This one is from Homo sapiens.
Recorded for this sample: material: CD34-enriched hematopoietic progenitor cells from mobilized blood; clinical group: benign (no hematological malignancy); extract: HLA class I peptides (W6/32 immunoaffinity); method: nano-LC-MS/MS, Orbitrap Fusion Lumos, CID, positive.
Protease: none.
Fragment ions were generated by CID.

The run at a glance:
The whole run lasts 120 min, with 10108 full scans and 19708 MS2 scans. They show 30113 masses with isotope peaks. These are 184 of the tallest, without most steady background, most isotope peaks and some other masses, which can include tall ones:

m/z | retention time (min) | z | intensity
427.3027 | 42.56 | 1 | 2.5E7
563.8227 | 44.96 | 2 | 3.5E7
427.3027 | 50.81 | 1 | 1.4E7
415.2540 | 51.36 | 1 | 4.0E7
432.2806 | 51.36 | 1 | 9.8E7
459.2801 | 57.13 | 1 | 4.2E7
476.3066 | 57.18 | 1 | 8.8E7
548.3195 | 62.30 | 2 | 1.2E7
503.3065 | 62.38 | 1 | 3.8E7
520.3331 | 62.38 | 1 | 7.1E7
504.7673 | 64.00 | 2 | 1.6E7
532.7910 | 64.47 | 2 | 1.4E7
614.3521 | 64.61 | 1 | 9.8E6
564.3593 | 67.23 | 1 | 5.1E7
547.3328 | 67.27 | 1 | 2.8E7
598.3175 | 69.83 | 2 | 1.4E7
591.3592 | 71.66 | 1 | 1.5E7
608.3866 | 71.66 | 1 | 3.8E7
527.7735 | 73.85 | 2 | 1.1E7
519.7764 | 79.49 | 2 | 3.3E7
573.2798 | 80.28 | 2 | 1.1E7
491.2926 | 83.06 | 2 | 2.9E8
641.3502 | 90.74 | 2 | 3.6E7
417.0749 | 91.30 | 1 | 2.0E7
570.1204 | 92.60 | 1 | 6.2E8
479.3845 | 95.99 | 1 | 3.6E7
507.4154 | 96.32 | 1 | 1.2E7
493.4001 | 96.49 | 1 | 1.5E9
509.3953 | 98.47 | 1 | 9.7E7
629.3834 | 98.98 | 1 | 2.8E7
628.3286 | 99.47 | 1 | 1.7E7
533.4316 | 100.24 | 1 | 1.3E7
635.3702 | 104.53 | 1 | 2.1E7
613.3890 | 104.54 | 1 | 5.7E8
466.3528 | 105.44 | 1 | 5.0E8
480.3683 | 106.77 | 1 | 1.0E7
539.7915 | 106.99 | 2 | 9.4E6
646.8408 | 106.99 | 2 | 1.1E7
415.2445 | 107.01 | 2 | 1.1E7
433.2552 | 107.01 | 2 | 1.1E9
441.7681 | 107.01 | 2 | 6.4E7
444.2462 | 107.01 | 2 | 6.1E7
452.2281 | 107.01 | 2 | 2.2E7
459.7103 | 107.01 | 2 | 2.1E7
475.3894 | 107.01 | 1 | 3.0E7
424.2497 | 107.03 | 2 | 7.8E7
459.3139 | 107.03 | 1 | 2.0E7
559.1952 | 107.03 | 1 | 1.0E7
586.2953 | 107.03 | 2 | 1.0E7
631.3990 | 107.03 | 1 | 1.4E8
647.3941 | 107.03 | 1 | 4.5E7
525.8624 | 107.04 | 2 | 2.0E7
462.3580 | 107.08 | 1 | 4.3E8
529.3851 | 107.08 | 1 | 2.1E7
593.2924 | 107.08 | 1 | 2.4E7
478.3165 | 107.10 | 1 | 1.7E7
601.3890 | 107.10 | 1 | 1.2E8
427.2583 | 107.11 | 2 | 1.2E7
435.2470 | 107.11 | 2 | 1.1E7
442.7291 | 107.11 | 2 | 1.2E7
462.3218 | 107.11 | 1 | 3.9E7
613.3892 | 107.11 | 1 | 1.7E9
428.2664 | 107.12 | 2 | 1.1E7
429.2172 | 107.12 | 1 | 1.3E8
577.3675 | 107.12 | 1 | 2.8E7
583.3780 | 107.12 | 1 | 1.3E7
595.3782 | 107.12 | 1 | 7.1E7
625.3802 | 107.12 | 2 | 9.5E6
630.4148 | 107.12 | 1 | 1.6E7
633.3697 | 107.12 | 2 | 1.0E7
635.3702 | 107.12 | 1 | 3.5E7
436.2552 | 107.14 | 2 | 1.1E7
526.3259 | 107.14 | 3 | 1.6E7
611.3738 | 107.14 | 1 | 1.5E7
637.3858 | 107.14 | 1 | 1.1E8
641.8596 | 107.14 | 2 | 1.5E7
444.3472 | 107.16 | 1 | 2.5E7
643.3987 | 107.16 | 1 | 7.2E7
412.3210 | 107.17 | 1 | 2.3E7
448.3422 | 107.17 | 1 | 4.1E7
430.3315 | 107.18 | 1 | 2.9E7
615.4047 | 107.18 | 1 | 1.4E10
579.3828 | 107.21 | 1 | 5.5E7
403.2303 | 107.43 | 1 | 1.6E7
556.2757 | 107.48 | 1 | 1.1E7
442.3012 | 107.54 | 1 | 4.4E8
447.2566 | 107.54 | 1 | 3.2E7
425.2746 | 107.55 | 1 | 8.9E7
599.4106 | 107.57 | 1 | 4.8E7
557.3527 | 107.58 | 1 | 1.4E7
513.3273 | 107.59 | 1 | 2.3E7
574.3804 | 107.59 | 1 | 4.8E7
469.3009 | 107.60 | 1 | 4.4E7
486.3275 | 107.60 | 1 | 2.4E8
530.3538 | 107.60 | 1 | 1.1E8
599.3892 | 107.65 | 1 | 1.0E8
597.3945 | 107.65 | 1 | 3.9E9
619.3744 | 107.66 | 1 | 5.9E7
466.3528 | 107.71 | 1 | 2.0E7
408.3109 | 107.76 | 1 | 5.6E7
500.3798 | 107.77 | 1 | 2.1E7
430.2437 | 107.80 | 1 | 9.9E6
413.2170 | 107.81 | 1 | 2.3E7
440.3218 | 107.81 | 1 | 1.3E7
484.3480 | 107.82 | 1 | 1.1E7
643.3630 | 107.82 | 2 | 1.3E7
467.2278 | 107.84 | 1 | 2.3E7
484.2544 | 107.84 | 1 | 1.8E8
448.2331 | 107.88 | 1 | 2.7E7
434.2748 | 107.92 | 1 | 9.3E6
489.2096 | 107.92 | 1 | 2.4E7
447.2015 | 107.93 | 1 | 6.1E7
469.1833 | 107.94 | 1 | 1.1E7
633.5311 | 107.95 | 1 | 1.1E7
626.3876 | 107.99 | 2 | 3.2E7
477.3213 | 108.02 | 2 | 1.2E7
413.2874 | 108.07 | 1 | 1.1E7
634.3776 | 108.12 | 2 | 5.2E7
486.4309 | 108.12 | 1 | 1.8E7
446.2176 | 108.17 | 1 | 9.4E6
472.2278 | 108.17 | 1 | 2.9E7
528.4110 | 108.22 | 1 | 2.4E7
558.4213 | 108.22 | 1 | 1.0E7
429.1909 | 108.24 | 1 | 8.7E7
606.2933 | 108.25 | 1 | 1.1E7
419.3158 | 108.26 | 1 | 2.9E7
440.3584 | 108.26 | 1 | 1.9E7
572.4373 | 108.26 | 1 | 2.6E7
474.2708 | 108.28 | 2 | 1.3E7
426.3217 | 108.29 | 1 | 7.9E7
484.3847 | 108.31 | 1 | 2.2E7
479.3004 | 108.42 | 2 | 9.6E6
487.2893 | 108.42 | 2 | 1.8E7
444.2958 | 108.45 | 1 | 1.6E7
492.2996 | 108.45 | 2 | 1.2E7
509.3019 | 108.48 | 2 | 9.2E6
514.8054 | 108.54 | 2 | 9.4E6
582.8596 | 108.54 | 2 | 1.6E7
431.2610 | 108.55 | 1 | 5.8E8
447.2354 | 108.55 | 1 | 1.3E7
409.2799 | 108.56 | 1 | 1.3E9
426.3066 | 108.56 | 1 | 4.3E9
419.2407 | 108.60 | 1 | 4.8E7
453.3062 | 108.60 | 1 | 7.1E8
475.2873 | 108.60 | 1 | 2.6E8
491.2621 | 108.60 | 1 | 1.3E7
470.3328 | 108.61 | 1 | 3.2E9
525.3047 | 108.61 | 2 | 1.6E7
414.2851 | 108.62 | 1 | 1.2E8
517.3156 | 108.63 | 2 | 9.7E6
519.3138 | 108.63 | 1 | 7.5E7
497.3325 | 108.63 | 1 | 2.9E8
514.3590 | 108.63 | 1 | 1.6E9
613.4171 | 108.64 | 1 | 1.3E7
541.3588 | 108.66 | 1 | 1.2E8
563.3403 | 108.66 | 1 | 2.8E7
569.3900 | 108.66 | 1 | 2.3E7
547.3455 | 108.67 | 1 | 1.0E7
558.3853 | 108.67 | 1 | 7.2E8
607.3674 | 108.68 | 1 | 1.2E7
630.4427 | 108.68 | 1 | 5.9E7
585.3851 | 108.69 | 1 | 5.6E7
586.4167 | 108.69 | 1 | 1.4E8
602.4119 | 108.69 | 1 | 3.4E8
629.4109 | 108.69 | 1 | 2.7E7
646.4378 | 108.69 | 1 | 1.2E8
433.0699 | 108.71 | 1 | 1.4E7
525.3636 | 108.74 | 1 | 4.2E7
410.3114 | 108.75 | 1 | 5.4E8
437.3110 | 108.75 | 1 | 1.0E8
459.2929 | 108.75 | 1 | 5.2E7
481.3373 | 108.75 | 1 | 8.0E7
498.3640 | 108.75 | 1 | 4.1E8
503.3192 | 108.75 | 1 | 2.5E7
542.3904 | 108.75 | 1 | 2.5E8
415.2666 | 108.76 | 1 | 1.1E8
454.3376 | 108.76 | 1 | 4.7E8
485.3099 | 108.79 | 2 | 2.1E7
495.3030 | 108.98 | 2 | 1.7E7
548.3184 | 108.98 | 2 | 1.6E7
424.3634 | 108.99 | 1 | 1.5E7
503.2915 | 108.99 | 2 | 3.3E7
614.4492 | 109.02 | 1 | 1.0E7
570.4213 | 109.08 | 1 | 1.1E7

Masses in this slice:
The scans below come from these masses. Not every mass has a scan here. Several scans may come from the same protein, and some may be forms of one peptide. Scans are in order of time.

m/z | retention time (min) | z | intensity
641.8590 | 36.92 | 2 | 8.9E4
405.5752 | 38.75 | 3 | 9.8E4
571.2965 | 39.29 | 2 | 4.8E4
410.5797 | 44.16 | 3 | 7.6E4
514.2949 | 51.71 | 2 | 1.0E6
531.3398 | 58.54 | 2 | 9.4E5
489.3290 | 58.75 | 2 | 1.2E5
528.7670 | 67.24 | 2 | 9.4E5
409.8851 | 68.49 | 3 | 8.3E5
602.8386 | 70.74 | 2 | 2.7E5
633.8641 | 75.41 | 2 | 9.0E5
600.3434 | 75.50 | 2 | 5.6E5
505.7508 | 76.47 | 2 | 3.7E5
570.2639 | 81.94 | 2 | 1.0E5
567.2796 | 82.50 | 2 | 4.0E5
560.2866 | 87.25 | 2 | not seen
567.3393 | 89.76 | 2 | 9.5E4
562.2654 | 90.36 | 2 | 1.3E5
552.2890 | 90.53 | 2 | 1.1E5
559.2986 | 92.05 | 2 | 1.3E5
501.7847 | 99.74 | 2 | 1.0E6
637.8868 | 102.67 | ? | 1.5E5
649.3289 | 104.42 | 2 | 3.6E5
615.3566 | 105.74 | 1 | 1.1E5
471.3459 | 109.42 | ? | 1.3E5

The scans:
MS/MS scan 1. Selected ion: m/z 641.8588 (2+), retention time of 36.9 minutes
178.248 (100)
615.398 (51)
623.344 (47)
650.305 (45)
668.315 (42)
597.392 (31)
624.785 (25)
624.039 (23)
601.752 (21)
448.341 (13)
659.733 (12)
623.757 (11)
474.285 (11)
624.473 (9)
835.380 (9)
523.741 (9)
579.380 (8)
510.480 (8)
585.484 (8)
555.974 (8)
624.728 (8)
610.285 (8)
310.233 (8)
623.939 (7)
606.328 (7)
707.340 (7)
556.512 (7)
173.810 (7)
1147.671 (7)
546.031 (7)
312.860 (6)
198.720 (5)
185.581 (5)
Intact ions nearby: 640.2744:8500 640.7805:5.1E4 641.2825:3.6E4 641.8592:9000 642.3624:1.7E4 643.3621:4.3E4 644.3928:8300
Ranked matches: none found

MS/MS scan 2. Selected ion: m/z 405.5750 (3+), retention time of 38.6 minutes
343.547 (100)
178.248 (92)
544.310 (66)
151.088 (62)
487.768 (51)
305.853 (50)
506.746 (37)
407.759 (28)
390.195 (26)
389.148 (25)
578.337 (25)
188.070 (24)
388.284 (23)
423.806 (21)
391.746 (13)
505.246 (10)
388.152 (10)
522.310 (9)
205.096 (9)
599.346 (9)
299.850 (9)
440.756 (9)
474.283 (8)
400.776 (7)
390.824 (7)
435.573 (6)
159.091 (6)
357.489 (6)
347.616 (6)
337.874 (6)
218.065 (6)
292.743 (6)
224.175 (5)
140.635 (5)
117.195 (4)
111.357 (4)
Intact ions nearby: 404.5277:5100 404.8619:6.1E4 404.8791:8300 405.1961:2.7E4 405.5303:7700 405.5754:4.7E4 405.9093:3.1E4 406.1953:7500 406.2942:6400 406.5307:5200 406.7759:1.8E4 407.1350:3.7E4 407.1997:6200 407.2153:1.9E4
Ranked matches: no peptide assigned

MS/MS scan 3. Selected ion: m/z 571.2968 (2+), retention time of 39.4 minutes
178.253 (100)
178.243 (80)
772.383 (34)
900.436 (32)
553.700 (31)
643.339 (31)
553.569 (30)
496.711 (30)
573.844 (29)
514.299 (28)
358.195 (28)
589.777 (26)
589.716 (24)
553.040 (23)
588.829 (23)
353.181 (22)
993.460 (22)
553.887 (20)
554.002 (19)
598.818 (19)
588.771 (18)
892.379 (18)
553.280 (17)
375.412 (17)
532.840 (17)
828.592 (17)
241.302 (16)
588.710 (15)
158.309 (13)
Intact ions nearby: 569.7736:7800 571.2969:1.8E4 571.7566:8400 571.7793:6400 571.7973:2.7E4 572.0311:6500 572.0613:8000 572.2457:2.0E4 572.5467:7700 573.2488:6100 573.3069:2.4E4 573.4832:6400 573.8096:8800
Ranked matches: {"QLQEERPEL": "99%"}
Source protein: Nucleolar transcription factor 1 (UBTF, P17480)
Fragment ions:
ion	m/z
b3-NH3	353.18
y3	358.20
y4	514.30
y5	643.34
y6	772.38
y7	900.44
b8-NH3	993.46

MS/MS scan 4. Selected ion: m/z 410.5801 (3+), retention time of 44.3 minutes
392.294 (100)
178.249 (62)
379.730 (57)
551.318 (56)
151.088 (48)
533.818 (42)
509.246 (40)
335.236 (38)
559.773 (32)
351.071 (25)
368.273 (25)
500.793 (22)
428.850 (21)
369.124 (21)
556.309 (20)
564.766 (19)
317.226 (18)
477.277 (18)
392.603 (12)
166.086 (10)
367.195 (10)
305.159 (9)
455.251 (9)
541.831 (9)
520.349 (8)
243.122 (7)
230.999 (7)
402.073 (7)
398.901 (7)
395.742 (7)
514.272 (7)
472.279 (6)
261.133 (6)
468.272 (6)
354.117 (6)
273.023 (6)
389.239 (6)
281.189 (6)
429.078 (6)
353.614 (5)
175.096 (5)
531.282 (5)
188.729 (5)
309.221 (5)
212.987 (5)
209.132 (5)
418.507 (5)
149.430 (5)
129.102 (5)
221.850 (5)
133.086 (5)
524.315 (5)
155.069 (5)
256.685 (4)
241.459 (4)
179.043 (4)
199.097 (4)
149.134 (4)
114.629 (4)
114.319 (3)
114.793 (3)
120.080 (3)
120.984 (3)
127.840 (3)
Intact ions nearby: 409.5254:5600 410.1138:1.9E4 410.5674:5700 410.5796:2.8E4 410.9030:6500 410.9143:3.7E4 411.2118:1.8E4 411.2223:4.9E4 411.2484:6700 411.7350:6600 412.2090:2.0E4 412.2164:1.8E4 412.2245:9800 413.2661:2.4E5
Ranked matches: {"KTLETHIKIF": "98%"}
Source protein: Activity-dependent neuroprotector homeobox protein (ADNP, Q9H2P0)
Fragment ions:
ion	m/z
immonium F	120.08
y1	166.09
y6++	379.73
b4-NH3	455.25
b4	472.28
y8++	500.79
y4	520.35
b9-NH3++	524.32
y9++	551.32

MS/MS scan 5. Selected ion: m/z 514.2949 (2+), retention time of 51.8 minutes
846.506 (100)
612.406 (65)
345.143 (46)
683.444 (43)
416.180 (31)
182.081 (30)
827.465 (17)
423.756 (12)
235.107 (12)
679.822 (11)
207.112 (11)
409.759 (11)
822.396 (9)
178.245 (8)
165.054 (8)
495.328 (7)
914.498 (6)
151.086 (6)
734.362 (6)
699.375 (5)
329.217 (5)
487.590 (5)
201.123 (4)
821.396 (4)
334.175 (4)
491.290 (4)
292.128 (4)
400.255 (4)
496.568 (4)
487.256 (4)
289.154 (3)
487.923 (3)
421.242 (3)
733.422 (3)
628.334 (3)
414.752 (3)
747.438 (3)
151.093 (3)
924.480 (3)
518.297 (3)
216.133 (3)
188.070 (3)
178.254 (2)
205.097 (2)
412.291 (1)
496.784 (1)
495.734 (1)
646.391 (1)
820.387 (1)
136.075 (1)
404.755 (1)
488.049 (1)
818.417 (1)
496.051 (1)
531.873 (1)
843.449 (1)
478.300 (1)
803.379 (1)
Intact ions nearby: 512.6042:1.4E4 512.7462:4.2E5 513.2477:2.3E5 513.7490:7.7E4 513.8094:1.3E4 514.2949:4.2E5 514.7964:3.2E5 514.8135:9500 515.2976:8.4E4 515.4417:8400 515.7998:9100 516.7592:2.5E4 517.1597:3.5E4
Ranked matches: {"ISKALVAYY": "99%"}
Source protein: Small ribosomal subunit protein uS9 (RPS16, P62249)
Fragment ions:
ion	m/z
immonium Y	136.08
y1	182.08
b2	201.12
int AY-CO	207.11
int SK	216.13
int AY	235.11
b3	329.22
int VAY	334.18
y2	345.14
b4	400.26
int KALV	412.29
b8-H2O++	414.75
y3	416.18
b8++	423.76
b5-H2O	495.33
b6	612.41
y5	628.33
b7	683.44
y6	699.38
y7	827.47
b8	846.51
y8	914.50

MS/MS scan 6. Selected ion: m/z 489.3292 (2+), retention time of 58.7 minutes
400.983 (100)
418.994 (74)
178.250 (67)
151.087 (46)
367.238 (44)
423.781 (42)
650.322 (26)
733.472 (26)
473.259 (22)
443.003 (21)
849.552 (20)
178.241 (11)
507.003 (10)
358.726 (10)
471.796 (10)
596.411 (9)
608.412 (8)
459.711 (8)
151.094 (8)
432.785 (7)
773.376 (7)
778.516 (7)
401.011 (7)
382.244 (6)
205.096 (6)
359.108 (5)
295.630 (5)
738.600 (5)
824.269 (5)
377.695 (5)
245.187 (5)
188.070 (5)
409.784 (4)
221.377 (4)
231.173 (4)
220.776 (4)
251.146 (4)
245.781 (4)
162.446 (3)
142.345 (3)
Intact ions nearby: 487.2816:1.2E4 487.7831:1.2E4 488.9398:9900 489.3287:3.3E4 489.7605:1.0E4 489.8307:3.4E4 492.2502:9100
Ranked matches: {"KAAVLLHLL": "99%"}
Source protein: ATP-dependent RNA helicase DDX54 (DDX54, Q8TDD1)
Fragment ions:
ion	m/z
y2	245.19
b7-NH3++	358.73
b7++	367.24
y3	382.24
b8++	423.78
b6	596.41
y5	608.41
b7	733.47
y7	778.52
y8	849.55

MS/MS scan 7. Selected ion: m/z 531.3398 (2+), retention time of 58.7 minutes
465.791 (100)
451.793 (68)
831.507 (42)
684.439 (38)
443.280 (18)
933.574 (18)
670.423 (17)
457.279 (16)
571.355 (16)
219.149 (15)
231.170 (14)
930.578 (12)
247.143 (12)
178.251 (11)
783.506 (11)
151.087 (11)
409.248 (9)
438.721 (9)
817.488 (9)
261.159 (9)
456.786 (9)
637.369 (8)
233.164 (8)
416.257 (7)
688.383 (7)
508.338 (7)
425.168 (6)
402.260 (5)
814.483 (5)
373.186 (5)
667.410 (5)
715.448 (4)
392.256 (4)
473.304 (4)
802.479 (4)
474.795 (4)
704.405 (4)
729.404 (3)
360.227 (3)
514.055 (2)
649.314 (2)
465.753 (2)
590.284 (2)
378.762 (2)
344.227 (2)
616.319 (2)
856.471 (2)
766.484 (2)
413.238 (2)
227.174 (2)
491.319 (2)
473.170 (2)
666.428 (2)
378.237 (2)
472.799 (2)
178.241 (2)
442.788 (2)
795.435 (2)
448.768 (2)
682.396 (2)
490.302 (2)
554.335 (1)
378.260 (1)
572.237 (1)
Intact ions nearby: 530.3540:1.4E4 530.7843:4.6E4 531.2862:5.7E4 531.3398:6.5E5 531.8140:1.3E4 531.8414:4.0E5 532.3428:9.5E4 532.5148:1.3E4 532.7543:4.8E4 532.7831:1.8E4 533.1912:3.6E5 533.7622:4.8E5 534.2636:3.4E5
Ranked matches: {"KSKNILFVI": "99%"}
Source protein: Nascent polypeptide-associated complex subunit alpha (NACA, Q13765) (or a close relative)
Fragment ions:
ion	m/z
int FV-CO	219.15
int IL	227.17
y2	231.17
int LF-CO	233.16
int FV	247.14
int LF	261.16
b3	344.23
y3-H2O	360.23
y3	378.24
b7++	416.26
b8-H2O++	456.79
b8-NH3++	457.28
b8++	465.79
y4	491.32
b5	571.36
b6-H2O	666.43
b6-NH3	667.41
b6	684.44
b7-NH3	814.48
b7	831.51
b8	930.58
y8	933.57

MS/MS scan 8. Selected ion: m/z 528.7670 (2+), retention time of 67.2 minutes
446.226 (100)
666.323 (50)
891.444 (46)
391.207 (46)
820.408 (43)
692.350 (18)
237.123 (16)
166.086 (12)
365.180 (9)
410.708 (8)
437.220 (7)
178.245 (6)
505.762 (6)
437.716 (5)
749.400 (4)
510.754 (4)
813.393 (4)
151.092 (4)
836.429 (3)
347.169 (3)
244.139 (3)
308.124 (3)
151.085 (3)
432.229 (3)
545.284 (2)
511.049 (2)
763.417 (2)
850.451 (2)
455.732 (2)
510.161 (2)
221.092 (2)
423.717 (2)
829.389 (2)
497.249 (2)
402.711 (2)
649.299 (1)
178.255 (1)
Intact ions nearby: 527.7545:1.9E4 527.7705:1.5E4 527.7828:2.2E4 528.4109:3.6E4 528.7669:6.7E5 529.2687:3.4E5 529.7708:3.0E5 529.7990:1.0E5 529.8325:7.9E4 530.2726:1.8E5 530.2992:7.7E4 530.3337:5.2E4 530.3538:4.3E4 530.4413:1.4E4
Ranked matches: {"RSFPGFQAF": "99%"}
Source protein: Exosome complex component 10 (EXOSC10, Q01780)
Fragment ions:
ion	m/z
y1	166.09
y2	237.12
b2	244.14
y3-H2O	347.17
y3	365.18
b3	391.21
b7++	410.71
b8-H2O++	437.22
b8-NH3++	437.72
b8++	446.23
b5	545.28
y6-NH3	649.30
y6	666.32
b6	692.35
y7	813.39
b7	820.41
b8	891.44

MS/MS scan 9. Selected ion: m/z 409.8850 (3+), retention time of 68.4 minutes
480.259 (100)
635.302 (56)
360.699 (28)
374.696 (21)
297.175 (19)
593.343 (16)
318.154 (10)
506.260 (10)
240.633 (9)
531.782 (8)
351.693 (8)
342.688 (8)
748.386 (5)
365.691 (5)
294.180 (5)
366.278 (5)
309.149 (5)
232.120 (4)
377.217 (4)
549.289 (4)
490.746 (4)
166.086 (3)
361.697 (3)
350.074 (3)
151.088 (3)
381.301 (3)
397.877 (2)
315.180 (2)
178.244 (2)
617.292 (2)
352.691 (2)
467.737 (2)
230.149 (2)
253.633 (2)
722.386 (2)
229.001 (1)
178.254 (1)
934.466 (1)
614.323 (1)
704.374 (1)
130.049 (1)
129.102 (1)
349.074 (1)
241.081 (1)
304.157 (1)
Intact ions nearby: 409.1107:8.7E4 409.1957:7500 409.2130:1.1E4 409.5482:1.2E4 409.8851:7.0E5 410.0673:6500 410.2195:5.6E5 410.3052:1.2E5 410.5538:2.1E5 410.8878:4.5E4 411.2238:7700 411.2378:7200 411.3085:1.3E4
Ranked matches: {"KTFEEIWKF": "99%"}
Source protein: SH3 domain and tetratricopeptide repeat-containing protein 1 (SH3TC1, Q8TE82)
Fragment ions:
ion	m/z
y1	166.09
b2	230.15
y3-NH3++	232.12
y3++	240.63
b4++	253.63
y2	294.18
y4++	297.18
b5-H2O++	309.15
int WK	315.18
b5++	318.15
y5-H2O++	352.69
y5++	361.70
b6-H2O++	365.69
b6++	374.70
b3	377.22
b7++	467.74
y3	480.26
y7-H2O++	490.75
b4	506.26
b8++	531.78
y4	593.34
parent++	614.32
b5-H2O	617.29
b5	635.30
y5-H2O	704.37
y5	722.39
b6	748.39
b7	934.47

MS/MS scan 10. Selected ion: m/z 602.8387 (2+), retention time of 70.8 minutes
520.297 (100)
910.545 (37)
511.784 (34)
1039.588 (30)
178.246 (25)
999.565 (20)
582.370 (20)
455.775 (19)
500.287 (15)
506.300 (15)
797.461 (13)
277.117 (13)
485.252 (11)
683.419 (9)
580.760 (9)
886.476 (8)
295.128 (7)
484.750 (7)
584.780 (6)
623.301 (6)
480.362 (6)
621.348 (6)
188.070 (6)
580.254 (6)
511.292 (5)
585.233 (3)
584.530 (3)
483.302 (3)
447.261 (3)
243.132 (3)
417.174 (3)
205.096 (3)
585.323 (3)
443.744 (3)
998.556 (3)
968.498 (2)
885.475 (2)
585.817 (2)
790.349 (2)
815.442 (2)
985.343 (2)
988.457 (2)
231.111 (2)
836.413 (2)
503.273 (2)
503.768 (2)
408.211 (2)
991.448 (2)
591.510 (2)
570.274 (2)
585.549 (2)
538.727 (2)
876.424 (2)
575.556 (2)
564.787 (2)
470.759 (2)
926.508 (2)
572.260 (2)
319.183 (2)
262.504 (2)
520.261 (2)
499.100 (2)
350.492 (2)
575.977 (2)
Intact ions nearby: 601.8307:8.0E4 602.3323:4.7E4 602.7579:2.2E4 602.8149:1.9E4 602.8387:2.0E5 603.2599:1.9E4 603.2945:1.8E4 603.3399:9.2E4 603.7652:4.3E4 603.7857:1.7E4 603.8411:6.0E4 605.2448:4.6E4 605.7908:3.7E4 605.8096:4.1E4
Ranked matches: {"RVLNVTNLEF": "99%"}
Source protein: Lysine-specific demethylase PHF2 (PHF2, O75151)
Fragment ions:
ion	m/z
int LE	243.13
y2-H2O	277.12
y2	295.13
y3	408.21
b8-NH3++	447.26
b8++	455.78
b4	483.30
b9-H2O++	511.29
b9-NH3++	511.78
b9++	520.30
b5	582.37
y5	623.30
b6	683.42
b7	797.46
y7	836.41
b8	910.55
b9	1039.59

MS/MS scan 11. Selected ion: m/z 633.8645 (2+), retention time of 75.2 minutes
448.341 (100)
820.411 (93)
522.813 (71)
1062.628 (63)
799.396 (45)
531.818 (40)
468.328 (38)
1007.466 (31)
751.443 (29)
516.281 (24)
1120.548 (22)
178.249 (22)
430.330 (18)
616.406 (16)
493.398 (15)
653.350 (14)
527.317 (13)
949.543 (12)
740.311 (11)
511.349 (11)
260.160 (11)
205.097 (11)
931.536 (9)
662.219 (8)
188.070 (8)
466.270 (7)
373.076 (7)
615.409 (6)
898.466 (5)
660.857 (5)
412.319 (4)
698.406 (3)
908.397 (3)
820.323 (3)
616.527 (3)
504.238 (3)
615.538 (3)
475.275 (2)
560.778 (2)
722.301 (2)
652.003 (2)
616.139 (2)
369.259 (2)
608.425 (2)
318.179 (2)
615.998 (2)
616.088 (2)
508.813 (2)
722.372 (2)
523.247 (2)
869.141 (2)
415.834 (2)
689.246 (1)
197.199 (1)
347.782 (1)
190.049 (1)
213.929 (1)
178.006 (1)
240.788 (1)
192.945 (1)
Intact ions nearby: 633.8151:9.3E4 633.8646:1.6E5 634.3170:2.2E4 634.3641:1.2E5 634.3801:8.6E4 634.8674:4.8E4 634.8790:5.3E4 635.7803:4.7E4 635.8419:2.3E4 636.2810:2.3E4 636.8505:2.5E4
Ranked matches: {"RVIVPADPTLW": "99%"}
Source protein: Transcriptional regulator ERG (ERG, P11308) (or a close relative)
Fragment ions:
ion	m/z
y1	205.10
y2	318.18
b3	369.26
b9-H2O++	466.27
b4	468.33
b9++	475.28
y4	516.28
b10-H2O++	522.81
b10++	531.82
b7	751.44
y7	799.40
y8	898.47
b9-H2O	931.54
b9	949.54
b10	1062.63

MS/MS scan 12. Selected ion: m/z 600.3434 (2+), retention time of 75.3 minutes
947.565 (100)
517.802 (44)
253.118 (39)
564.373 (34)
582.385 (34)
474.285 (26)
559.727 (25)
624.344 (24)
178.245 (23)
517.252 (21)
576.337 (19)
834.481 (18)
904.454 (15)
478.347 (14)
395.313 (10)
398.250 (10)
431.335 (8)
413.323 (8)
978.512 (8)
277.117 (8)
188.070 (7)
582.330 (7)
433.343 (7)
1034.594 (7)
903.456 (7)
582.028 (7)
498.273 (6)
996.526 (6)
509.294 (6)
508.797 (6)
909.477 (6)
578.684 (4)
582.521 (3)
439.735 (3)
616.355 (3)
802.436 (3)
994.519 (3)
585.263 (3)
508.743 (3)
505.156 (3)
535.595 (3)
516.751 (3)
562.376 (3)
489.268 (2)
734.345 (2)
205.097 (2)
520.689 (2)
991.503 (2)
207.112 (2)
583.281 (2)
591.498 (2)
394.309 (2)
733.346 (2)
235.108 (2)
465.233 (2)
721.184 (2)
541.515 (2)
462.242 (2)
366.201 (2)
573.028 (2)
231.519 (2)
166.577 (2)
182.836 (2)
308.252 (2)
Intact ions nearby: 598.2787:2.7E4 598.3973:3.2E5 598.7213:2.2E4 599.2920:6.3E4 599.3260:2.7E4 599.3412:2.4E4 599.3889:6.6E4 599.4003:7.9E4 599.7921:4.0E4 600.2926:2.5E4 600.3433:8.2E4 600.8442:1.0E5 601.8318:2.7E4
Ranked matches: {"RQLPEPLISF": "99%"}
Source protein: Rho GTPase-activating protein 45 (ARHGAP45, Q92619)
Fragment ions:
ion	m/z
y2-H2O	235.11
y2	253.12
y3	366.20
b3	398.25
b8++	474.29
b9-H2O++	508.80
b9-H2O++ 13C	509.29
b9++	517.80
y5	576.34
b5	624.34
y7	802.44
b7	834.48
b8	947.57
b9	1034.59

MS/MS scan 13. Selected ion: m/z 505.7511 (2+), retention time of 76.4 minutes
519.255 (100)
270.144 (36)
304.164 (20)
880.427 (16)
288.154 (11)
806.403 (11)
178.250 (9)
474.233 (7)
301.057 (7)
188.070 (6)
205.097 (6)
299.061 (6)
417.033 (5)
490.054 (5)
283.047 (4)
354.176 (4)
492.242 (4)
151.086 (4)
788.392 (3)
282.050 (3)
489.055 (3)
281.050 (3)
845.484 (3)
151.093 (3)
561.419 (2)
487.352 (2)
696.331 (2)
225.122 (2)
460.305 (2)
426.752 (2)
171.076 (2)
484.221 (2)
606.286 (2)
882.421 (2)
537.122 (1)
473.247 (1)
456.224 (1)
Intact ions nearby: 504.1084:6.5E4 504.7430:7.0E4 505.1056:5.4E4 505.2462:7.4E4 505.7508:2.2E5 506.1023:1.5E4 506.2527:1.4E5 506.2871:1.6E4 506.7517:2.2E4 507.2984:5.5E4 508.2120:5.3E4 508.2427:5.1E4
Ranked matches: {"SVQGFSTVW": "99%"}
Source protein: Spartin (SPART, Q8N0X7)
Fragment ions:
ion	m/z
y1	205.10
int STV-H2O	270.14
int STV	288.15
y2	304.16
b4-H2O	354.18
y4-H2O	474.23
y4	492.24
b5	519.26
b6	606.29
y6	696.33
b8-H2O	788.39
b8	806.40

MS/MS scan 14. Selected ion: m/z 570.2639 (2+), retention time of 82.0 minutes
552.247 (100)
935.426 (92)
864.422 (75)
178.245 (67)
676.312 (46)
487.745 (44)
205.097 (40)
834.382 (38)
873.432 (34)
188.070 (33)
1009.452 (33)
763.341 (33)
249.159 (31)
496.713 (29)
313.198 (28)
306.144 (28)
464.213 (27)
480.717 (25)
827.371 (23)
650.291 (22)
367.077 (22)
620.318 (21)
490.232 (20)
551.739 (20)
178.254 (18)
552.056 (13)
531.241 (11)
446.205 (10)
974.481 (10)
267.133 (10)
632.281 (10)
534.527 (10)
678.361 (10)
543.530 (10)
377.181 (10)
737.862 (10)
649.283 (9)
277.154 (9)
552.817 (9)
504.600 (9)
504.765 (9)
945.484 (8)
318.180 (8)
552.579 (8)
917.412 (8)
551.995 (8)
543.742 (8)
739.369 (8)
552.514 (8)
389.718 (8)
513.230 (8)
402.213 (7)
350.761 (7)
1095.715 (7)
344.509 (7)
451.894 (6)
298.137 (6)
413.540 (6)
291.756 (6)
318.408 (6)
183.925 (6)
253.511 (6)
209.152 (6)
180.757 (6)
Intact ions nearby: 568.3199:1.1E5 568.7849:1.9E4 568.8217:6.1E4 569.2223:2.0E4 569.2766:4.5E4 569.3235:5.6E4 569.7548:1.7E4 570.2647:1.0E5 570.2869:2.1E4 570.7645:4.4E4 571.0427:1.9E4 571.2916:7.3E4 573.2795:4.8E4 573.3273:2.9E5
Ranked matches: {"QTLM[Oxidation]WSATW": "99%"}
Source protein: Probable ATP-dependent RNA helicase DDX5 (DDX5, P17844) (or a close relative)
Fragment ions:
ion	m/z
y1	205.10
y2	306.14
y3	377.18
y4-H2O	446.21
y4	464.21
b4	490.23
y5-H2O	632.28
y5	650.29
b5	676.31
b6	763.34
b7	834.38
b8-H2O	917.41
b8	935.43

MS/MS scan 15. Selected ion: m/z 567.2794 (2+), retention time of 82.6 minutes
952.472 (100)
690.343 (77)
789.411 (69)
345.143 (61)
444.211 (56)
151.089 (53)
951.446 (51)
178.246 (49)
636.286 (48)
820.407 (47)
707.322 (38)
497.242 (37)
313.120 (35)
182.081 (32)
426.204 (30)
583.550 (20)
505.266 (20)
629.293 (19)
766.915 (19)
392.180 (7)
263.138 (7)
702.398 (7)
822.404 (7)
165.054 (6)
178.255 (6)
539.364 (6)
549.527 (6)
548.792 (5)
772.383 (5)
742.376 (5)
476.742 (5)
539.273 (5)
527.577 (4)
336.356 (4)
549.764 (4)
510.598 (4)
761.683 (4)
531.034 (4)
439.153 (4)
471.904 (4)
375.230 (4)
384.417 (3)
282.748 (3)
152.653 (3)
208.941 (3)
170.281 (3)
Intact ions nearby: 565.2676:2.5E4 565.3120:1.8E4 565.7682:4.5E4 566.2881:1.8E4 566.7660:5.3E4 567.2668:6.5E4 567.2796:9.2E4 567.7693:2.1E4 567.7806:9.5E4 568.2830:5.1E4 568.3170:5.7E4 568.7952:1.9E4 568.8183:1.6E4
Ranked matches: {"YLDIGQVYY": "99%"}
Source protein: Tetratricopeptide repeat protein 22 (TTC22, Q5TAA0)
Fragment ions:
ion	m/z
y1	182.08
int VY	263.14
y2	345.14
b3	392.18
y3	444.21
b4	505.27
y5	629.29
b6	690.34
y6	742.38
b7-NH3	772.38
b7	789.41
b8	952.47
Probable second peptide in the scan: YTELEAIMY (2+), giving y2 313.12, y3 426.20, y4 497.24, b5 636.29, b6 707.32, b7 820.41, b8 951.45

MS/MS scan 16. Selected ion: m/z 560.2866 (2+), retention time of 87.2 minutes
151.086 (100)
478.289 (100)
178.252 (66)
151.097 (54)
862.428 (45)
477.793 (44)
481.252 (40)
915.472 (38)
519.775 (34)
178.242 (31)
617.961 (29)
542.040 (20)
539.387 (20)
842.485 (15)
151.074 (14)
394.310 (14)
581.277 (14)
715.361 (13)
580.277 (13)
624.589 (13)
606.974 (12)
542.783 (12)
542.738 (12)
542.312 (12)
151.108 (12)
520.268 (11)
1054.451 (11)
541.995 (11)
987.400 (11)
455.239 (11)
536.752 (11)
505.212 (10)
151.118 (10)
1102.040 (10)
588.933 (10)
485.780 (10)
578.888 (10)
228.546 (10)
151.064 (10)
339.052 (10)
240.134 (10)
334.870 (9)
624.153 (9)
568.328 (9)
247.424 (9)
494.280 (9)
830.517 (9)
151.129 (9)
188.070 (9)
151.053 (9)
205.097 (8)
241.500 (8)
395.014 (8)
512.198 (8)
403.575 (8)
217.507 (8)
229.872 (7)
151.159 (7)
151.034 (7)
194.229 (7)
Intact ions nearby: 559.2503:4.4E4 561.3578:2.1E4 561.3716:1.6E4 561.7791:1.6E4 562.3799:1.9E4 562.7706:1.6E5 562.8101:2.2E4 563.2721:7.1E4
Ranked matches: {"ASVFM[Oxidation]LHIW": "99%"}
Source protein: Protein transport protein Sec61 subunit beta (SEC61B, P60468)
Fragment ions:
ion	m/z
y1	205.10
b3-H2O	240.13
y3	455.24
y7++	481.25
y4	568.33
y5	715.36
y6	862.43
b8	915.47

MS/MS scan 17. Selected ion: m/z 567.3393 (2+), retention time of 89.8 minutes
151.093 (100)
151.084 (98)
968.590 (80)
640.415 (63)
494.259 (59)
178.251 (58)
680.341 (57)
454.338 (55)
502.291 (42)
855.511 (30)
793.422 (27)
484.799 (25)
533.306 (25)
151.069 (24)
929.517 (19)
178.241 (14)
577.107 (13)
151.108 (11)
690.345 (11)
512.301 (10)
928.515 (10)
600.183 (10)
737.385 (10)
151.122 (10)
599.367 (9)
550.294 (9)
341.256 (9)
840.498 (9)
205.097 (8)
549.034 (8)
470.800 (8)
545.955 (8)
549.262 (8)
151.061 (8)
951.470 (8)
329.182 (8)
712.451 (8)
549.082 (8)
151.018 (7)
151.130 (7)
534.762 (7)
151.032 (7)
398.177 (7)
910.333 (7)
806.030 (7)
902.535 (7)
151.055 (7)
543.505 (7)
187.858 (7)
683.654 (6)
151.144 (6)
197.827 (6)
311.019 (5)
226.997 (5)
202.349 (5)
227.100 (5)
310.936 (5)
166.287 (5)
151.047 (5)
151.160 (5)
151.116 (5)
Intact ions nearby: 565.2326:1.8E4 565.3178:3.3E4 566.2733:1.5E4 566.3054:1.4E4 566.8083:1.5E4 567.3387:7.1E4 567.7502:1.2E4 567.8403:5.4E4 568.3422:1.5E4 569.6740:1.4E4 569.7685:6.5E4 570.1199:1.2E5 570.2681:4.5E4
Ranked matches: {"KVLIWSQLF": "99%"}
Source protein: Protein phosphatase 1 regulatory subunit 15B (PPP1R15B, Q5SWA1)
Fragment ions:
ion	m/z
int SQL	329.18
b3	341.26
b4	454.34
b8++	484.80
y4	494.26
b5	640.42
y5	680.34
y6	793.42
b7	855.51
b8	968.59

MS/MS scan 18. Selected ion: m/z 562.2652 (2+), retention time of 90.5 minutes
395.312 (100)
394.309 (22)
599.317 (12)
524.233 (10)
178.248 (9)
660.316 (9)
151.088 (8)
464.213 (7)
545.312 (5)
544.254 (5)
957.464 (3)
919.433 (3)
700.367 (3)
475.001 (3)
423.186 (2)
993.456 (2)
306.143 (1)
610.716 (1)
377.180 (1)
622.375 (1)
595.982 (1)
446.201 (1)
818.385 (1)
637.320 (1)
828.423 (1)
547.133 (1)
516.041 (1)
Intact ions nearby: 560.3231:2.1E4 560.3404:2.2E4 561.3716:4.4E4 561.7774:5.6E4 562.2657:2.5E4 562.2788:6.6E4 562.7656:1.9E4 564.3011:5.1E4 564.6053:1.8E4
Against scan 14, the neutral mass is about 16.00 Da lighter. The peaks in common include that scan's y2, y3 and y4. Moved by the same mass: that scan's b5 to 660.32, b7 to 818.39, b8 to 919.43.
Ranked matches: {"QTLMWSATW": "90%"}
Source protein: Probable ATP-dependent RNA helicase DDX5 (DDX5, P17844) (or a close relative)
Fragment ions:
ion	m/z
y2	306.14
y3	377.18
y4-H2O	446.20
y4	464.21
b5	660.32
b7	818.39
b8	919.43
Probable second peptide in the scan: AVWEITGAEF (2+), giving y4 423.19, y5 524.23, b5 599.32, y6 637.32, b6 700.37, b8 828.42, b9 957.46

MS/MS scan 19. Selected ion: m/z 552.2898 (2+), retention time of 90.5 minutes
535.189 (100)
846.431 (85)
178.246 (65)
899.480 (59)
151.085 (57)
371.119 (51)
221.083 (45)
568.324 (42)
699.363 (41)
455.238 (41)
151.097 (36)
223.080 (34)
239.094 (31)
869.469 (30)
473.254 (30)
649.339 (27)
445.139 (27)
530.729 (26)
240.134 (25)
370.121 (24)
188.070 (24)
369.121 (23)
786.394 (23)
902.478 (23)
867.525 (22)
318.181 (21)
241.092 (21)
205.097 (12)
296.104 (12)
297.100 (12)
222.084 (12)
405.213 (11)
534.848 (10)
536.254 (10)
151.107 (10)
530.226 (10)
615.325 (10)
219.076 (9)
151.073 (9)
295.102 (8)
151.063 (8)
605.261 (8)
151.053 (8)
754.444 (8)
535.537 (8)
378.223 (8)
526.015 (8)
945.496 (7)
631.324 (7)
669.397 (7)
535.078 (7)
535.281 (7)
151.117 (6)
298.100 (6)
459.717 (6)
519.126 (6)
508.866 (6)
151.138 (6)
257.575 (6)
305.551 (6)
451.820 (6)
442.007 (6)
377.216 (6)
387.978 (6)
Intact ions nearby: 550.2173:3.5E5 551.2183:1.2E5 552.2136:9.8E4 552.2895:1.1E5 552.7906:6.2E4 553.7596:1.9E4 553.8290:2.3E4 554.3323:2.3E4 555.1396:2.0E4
Relative to scan 16, this peptide measures about 15.99 Da lighter. Recurring here: that scan's y1, y3 and y4. Shifted by that mass, divided by the ion's charge: that scan's b8 to 899.48, y5 to 699.36, y6 to 846.43, y7++ to 473.25.
Ranked matches: {"ASVFMLHIW": "99%"}
Source protein: Protein transport protein Sec61 subunit beta (SEC61B, P60468)
Fragment ions:
ion	m/z
y1	205.10
b3-H2O	240.13
y2	318.18
a4	377.22
b4	405.21
y3	455.24
y7++	473.25
b5	536.25
y4	568.32
b6-H2O	631.32
b6	649.34
y5	699.36
b7	786.39
y6	846.43
b8	899.48
y7	945.50

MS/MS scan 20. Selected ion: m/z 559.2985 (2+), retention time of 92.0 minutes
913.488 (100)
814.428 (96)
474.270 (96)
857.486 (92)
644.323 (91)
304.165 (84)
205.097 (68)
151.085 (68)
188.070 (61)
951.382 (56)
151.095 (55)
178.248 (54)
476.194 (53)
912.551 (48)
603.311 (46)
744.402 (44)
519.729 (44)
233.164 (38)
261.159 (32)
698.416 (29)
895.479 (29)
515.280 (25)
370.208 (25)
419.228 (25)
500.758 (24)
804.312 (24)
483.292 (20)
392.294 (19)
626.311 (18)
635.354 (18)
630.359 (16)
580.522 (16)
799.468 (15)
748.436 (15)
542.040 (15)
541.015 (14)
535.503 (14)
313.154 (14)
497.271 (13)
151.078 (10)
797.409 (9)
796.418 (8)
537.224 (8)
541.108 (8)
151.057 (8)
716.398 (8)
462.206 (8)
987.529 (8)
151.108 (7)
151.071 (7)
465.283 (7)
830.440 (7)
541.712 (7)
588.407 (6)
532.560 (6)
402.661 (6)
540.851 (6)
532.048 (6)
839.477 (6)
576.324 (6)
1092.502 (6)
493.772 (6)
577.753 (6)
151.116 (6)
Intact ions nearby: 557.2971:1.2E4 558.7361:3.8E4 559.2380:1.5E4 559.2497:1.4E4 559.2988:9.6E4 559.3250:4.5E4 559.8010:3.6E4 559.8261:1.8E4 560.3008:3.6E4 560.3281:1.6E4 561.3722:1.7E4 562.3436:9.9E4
Ranked matches: {"TSVNLEGIVW": "99%"}
Source protein: Zinc finger protein 609 (ZNF609, O15014) (or a close relative)
Fragment ions:
ion	m/z
y1	205.10
y2	304.17
y4	474.27
b5-H2O	497.27
b5	515.28
y5	603.31
b6-H2O	626.31
b6	644.32
y6	716.40
b8-H2O	796.42
b8-NH3	797.41
b8	814.43
y7	830.44
b9-H2O	895.48
b9	913.49
Probable second peptide in the scan: FLINFIHTL (2+), giving b2 261.16, y3 370.21, y4 483.29, y5 630.36, b5 635.35, y6 744.40, b6 748.44, y7 857.49

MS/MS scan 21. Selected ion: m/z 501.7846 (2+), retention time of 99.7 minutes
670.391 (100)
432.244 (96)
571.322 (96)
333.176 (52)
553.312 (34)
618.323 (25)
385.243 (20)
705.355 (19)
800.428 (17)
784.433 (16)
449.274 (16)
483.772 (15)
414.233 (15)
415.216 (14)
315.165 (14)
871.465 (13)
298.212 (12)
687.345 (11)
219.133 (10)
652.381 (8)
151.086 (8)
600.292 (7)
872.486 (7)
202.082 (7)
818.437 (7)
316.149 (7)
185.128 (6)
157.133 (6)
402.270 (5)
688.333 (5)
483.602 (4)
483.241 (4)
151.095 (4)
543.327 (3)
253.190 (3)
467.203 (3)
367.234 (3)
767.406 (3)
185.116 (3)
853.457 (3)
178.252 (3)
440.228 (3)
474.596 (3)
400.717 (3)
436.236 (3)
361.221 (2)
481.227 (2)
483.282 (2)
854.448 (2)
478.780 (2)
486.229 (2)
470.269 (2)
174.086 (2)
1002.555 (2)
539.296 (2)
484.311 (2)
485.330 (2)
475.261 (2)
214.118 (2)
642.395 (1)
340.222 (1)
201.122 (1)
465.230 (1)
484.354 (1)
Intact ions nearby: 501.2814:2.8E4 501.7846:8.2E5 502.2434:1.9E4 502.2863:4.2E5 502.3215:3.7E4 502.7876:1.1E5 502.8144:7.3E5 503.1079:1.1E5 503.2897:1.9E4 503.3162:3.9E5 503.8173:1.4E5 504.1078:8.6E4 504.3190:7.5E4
Ranked matches: {"ALLSWVNSL": "99%"}
Source protein: Nuclear mitotic apparatus protein 1 (NUMA1, Q14980)
Fragment ions:
ion	m/z
a2	157.13
int NS-CO	174.09
b2	185.13
y2-H2O	201.12
int NS	202.08
int VN	214.12
y2	219.13
b3	298.21
y3-H2O	315.17
y3-NH3	316.15
y3	333.18
b4-H2O	367.23
b4	385.24
y4-H2O	414.23
y4-NH3	415.22
y4	432.24
a5	543.33
b5-H2O	553.31
b5	571.32
y5	618.32
a6	642.40
b6-H2O	652.38
b6	670.39
y6-H2O	687.35
y6-NH3	688.33
y6	705.36
b7-NH3	767.41
b7	784.43
y7-H2O	800.43
y7	818.44
b8-H2O	853.46
b8	871.47
parent	1002.56

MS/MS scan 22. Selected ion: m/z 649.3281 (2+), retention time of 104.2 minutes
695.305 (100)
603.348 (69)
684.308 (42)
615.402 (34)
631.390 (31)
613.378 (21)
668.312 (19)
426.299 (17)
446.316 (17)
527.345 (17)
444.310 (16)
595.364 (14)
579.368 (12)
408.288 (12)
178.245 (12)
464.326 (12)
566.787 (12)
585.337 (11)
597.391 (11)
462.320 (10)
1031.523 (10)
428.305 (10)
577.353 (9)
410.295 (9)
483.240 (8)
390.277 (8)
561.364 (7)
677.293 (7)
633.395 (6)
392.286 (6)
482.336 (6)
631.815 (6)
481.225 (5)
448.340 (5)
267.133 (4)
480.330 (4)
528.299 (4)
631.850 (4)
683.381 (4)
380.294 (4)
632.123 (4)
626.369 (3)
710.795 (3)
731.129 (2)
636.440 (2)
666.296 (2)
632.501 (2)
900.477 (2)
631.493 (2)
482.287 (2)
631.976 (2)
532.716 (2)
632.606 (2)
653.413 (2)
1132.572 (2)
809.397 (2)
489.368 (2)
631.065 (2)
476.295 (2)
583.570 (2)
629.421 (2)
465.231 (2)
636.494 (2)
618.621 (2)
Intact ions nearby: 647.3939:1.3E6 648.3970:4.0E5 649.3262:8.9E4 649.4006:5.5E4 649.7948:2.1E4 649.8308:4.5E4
Ranked matches: {"QTFLIPEAMTF": "90%"}
Source protein: Synaptic vesicle membrane protein VAT-1 homolog (VAT1, Q99536)
Fragment ions:
ion	m/z
y2	267.13
b5-H2O	585.34
b5	603.35
y6-H2O	677.29
b6-NH3	683.38
y6	695.31
b8	900.48
b9	1031.52
b10	1132.57

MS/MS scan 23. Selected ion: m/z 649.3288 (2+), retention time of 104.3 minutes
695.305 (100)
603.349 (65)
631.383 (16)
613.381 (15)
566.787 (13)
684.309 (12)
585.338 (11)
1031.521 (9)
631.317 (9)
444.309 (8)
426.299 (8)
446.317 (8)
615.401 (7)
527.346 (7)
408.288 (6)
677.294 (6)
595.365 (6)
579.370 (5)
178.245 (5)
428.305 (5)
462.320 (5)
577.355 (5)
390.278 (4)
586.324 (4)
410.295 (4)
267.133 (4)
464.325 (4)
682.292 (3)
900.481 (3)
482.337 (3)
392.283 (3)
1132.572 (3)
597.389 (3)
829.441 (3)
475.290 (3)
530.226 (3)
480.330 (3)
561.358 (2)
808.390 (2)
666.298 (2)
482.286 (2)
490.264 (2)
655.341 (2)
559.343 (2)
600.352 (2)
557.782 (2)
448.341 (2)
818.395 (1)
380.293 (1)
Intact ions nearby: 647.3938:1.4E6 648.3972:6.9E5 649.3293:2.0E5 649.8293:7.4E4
The same precursor as scan 22 and at about the same time. The peaks in common include that scan's b5, b8, b9, b10, y2 and y6.
Ranked matches: {"QTFLIPEAMTF": "99%"}
Source protein: Synaptic vesicle membrane protein VAT-1 homolog (VAT1, Q99536)
Fragment ions:
ion	m/z
y2	267.13
int TFLI	475.29
b4	490.26
int PEAMT	530.23
b5-H2O	585.34
b5-NH3	586.32
b5	603.35
y6-H2O	677.29
y6	695.31
y7	808.39
b7	829.44
b8	900.48
b9	1031.52
b10	1132.57

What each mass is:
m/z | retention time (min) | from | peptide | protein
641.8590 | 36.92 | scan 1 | unknown | -
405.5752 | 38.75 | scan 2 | unknown | -
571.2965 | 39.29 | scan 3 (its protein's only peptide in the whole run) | QLQEERPEL | UBTF (rests on one peptide)
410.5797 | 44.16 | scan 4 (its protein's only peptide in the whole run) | KTLETHIKIF | ADNP (rests on one peptide)
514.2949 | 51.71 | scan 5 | ISKALVAYY | RPS16
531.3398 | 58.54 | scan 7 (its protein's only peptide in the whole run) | KSKNILFVI | NACA (or a close relative) (rests on one peptide)
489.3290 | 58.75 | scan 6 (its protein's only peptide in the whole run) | KAAVLLHLL | DDX54 (rests on one peptide)
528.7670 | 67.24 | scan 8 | RSFPGFQAF | EXOSC10
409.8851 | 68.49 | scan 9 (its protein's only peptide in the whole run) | KTFEEIWKF | SH3TC1 (rests on one peptide)
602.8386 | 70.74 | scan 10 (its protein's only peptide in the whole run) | RVLNVTNLEF | PHF2 (rests on one peptide)
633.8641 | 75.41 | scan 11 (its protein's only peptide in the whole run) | RVIVPADPTLW | ERG (or a close relative) (rests on one peptide)
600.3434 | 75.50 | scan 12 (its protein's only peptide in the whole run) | RQLPEPLISF | ARHGAP45 (rests on one peptide)
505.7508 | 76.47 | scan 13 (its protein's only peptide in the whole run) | SVQGFSTVW | SPART (rests on one peptide)
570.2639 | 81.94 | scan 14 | QTLM[Oxidation]WSATW | DDX5 (or a close relative)
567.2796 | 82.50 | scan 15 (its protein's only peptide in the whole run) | YLDIGQVYY | TTC22 (rests on one peptide)
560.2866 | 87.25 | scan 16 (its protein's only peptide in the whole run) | ASVFM[Oxidation]LHIW | SEC61B (rests on one peptide)
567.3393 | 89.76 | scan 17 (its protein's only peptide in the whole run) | KVLIWSQLF | PPP1R15B (rests on one peptide)
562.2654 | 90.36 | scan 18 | QTLMWSATW | DDX5 (or a close relative)
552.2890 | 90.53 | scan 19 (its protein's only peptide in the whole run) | ASVFMLHIW | SEC61B (rests on one peptide)
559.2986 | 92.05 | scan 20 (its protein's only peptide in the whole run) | TSVNLEGIVW | ZNF609 (or a close relative) (rests on one peptide)
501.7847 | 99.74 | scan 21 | ALLSWVNSL | NUMA1
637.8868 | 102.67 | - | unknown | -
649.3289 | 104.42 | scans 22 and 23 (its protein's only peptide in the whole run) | QTFLIPEAMTF | VAT1 (rests on one peptide)
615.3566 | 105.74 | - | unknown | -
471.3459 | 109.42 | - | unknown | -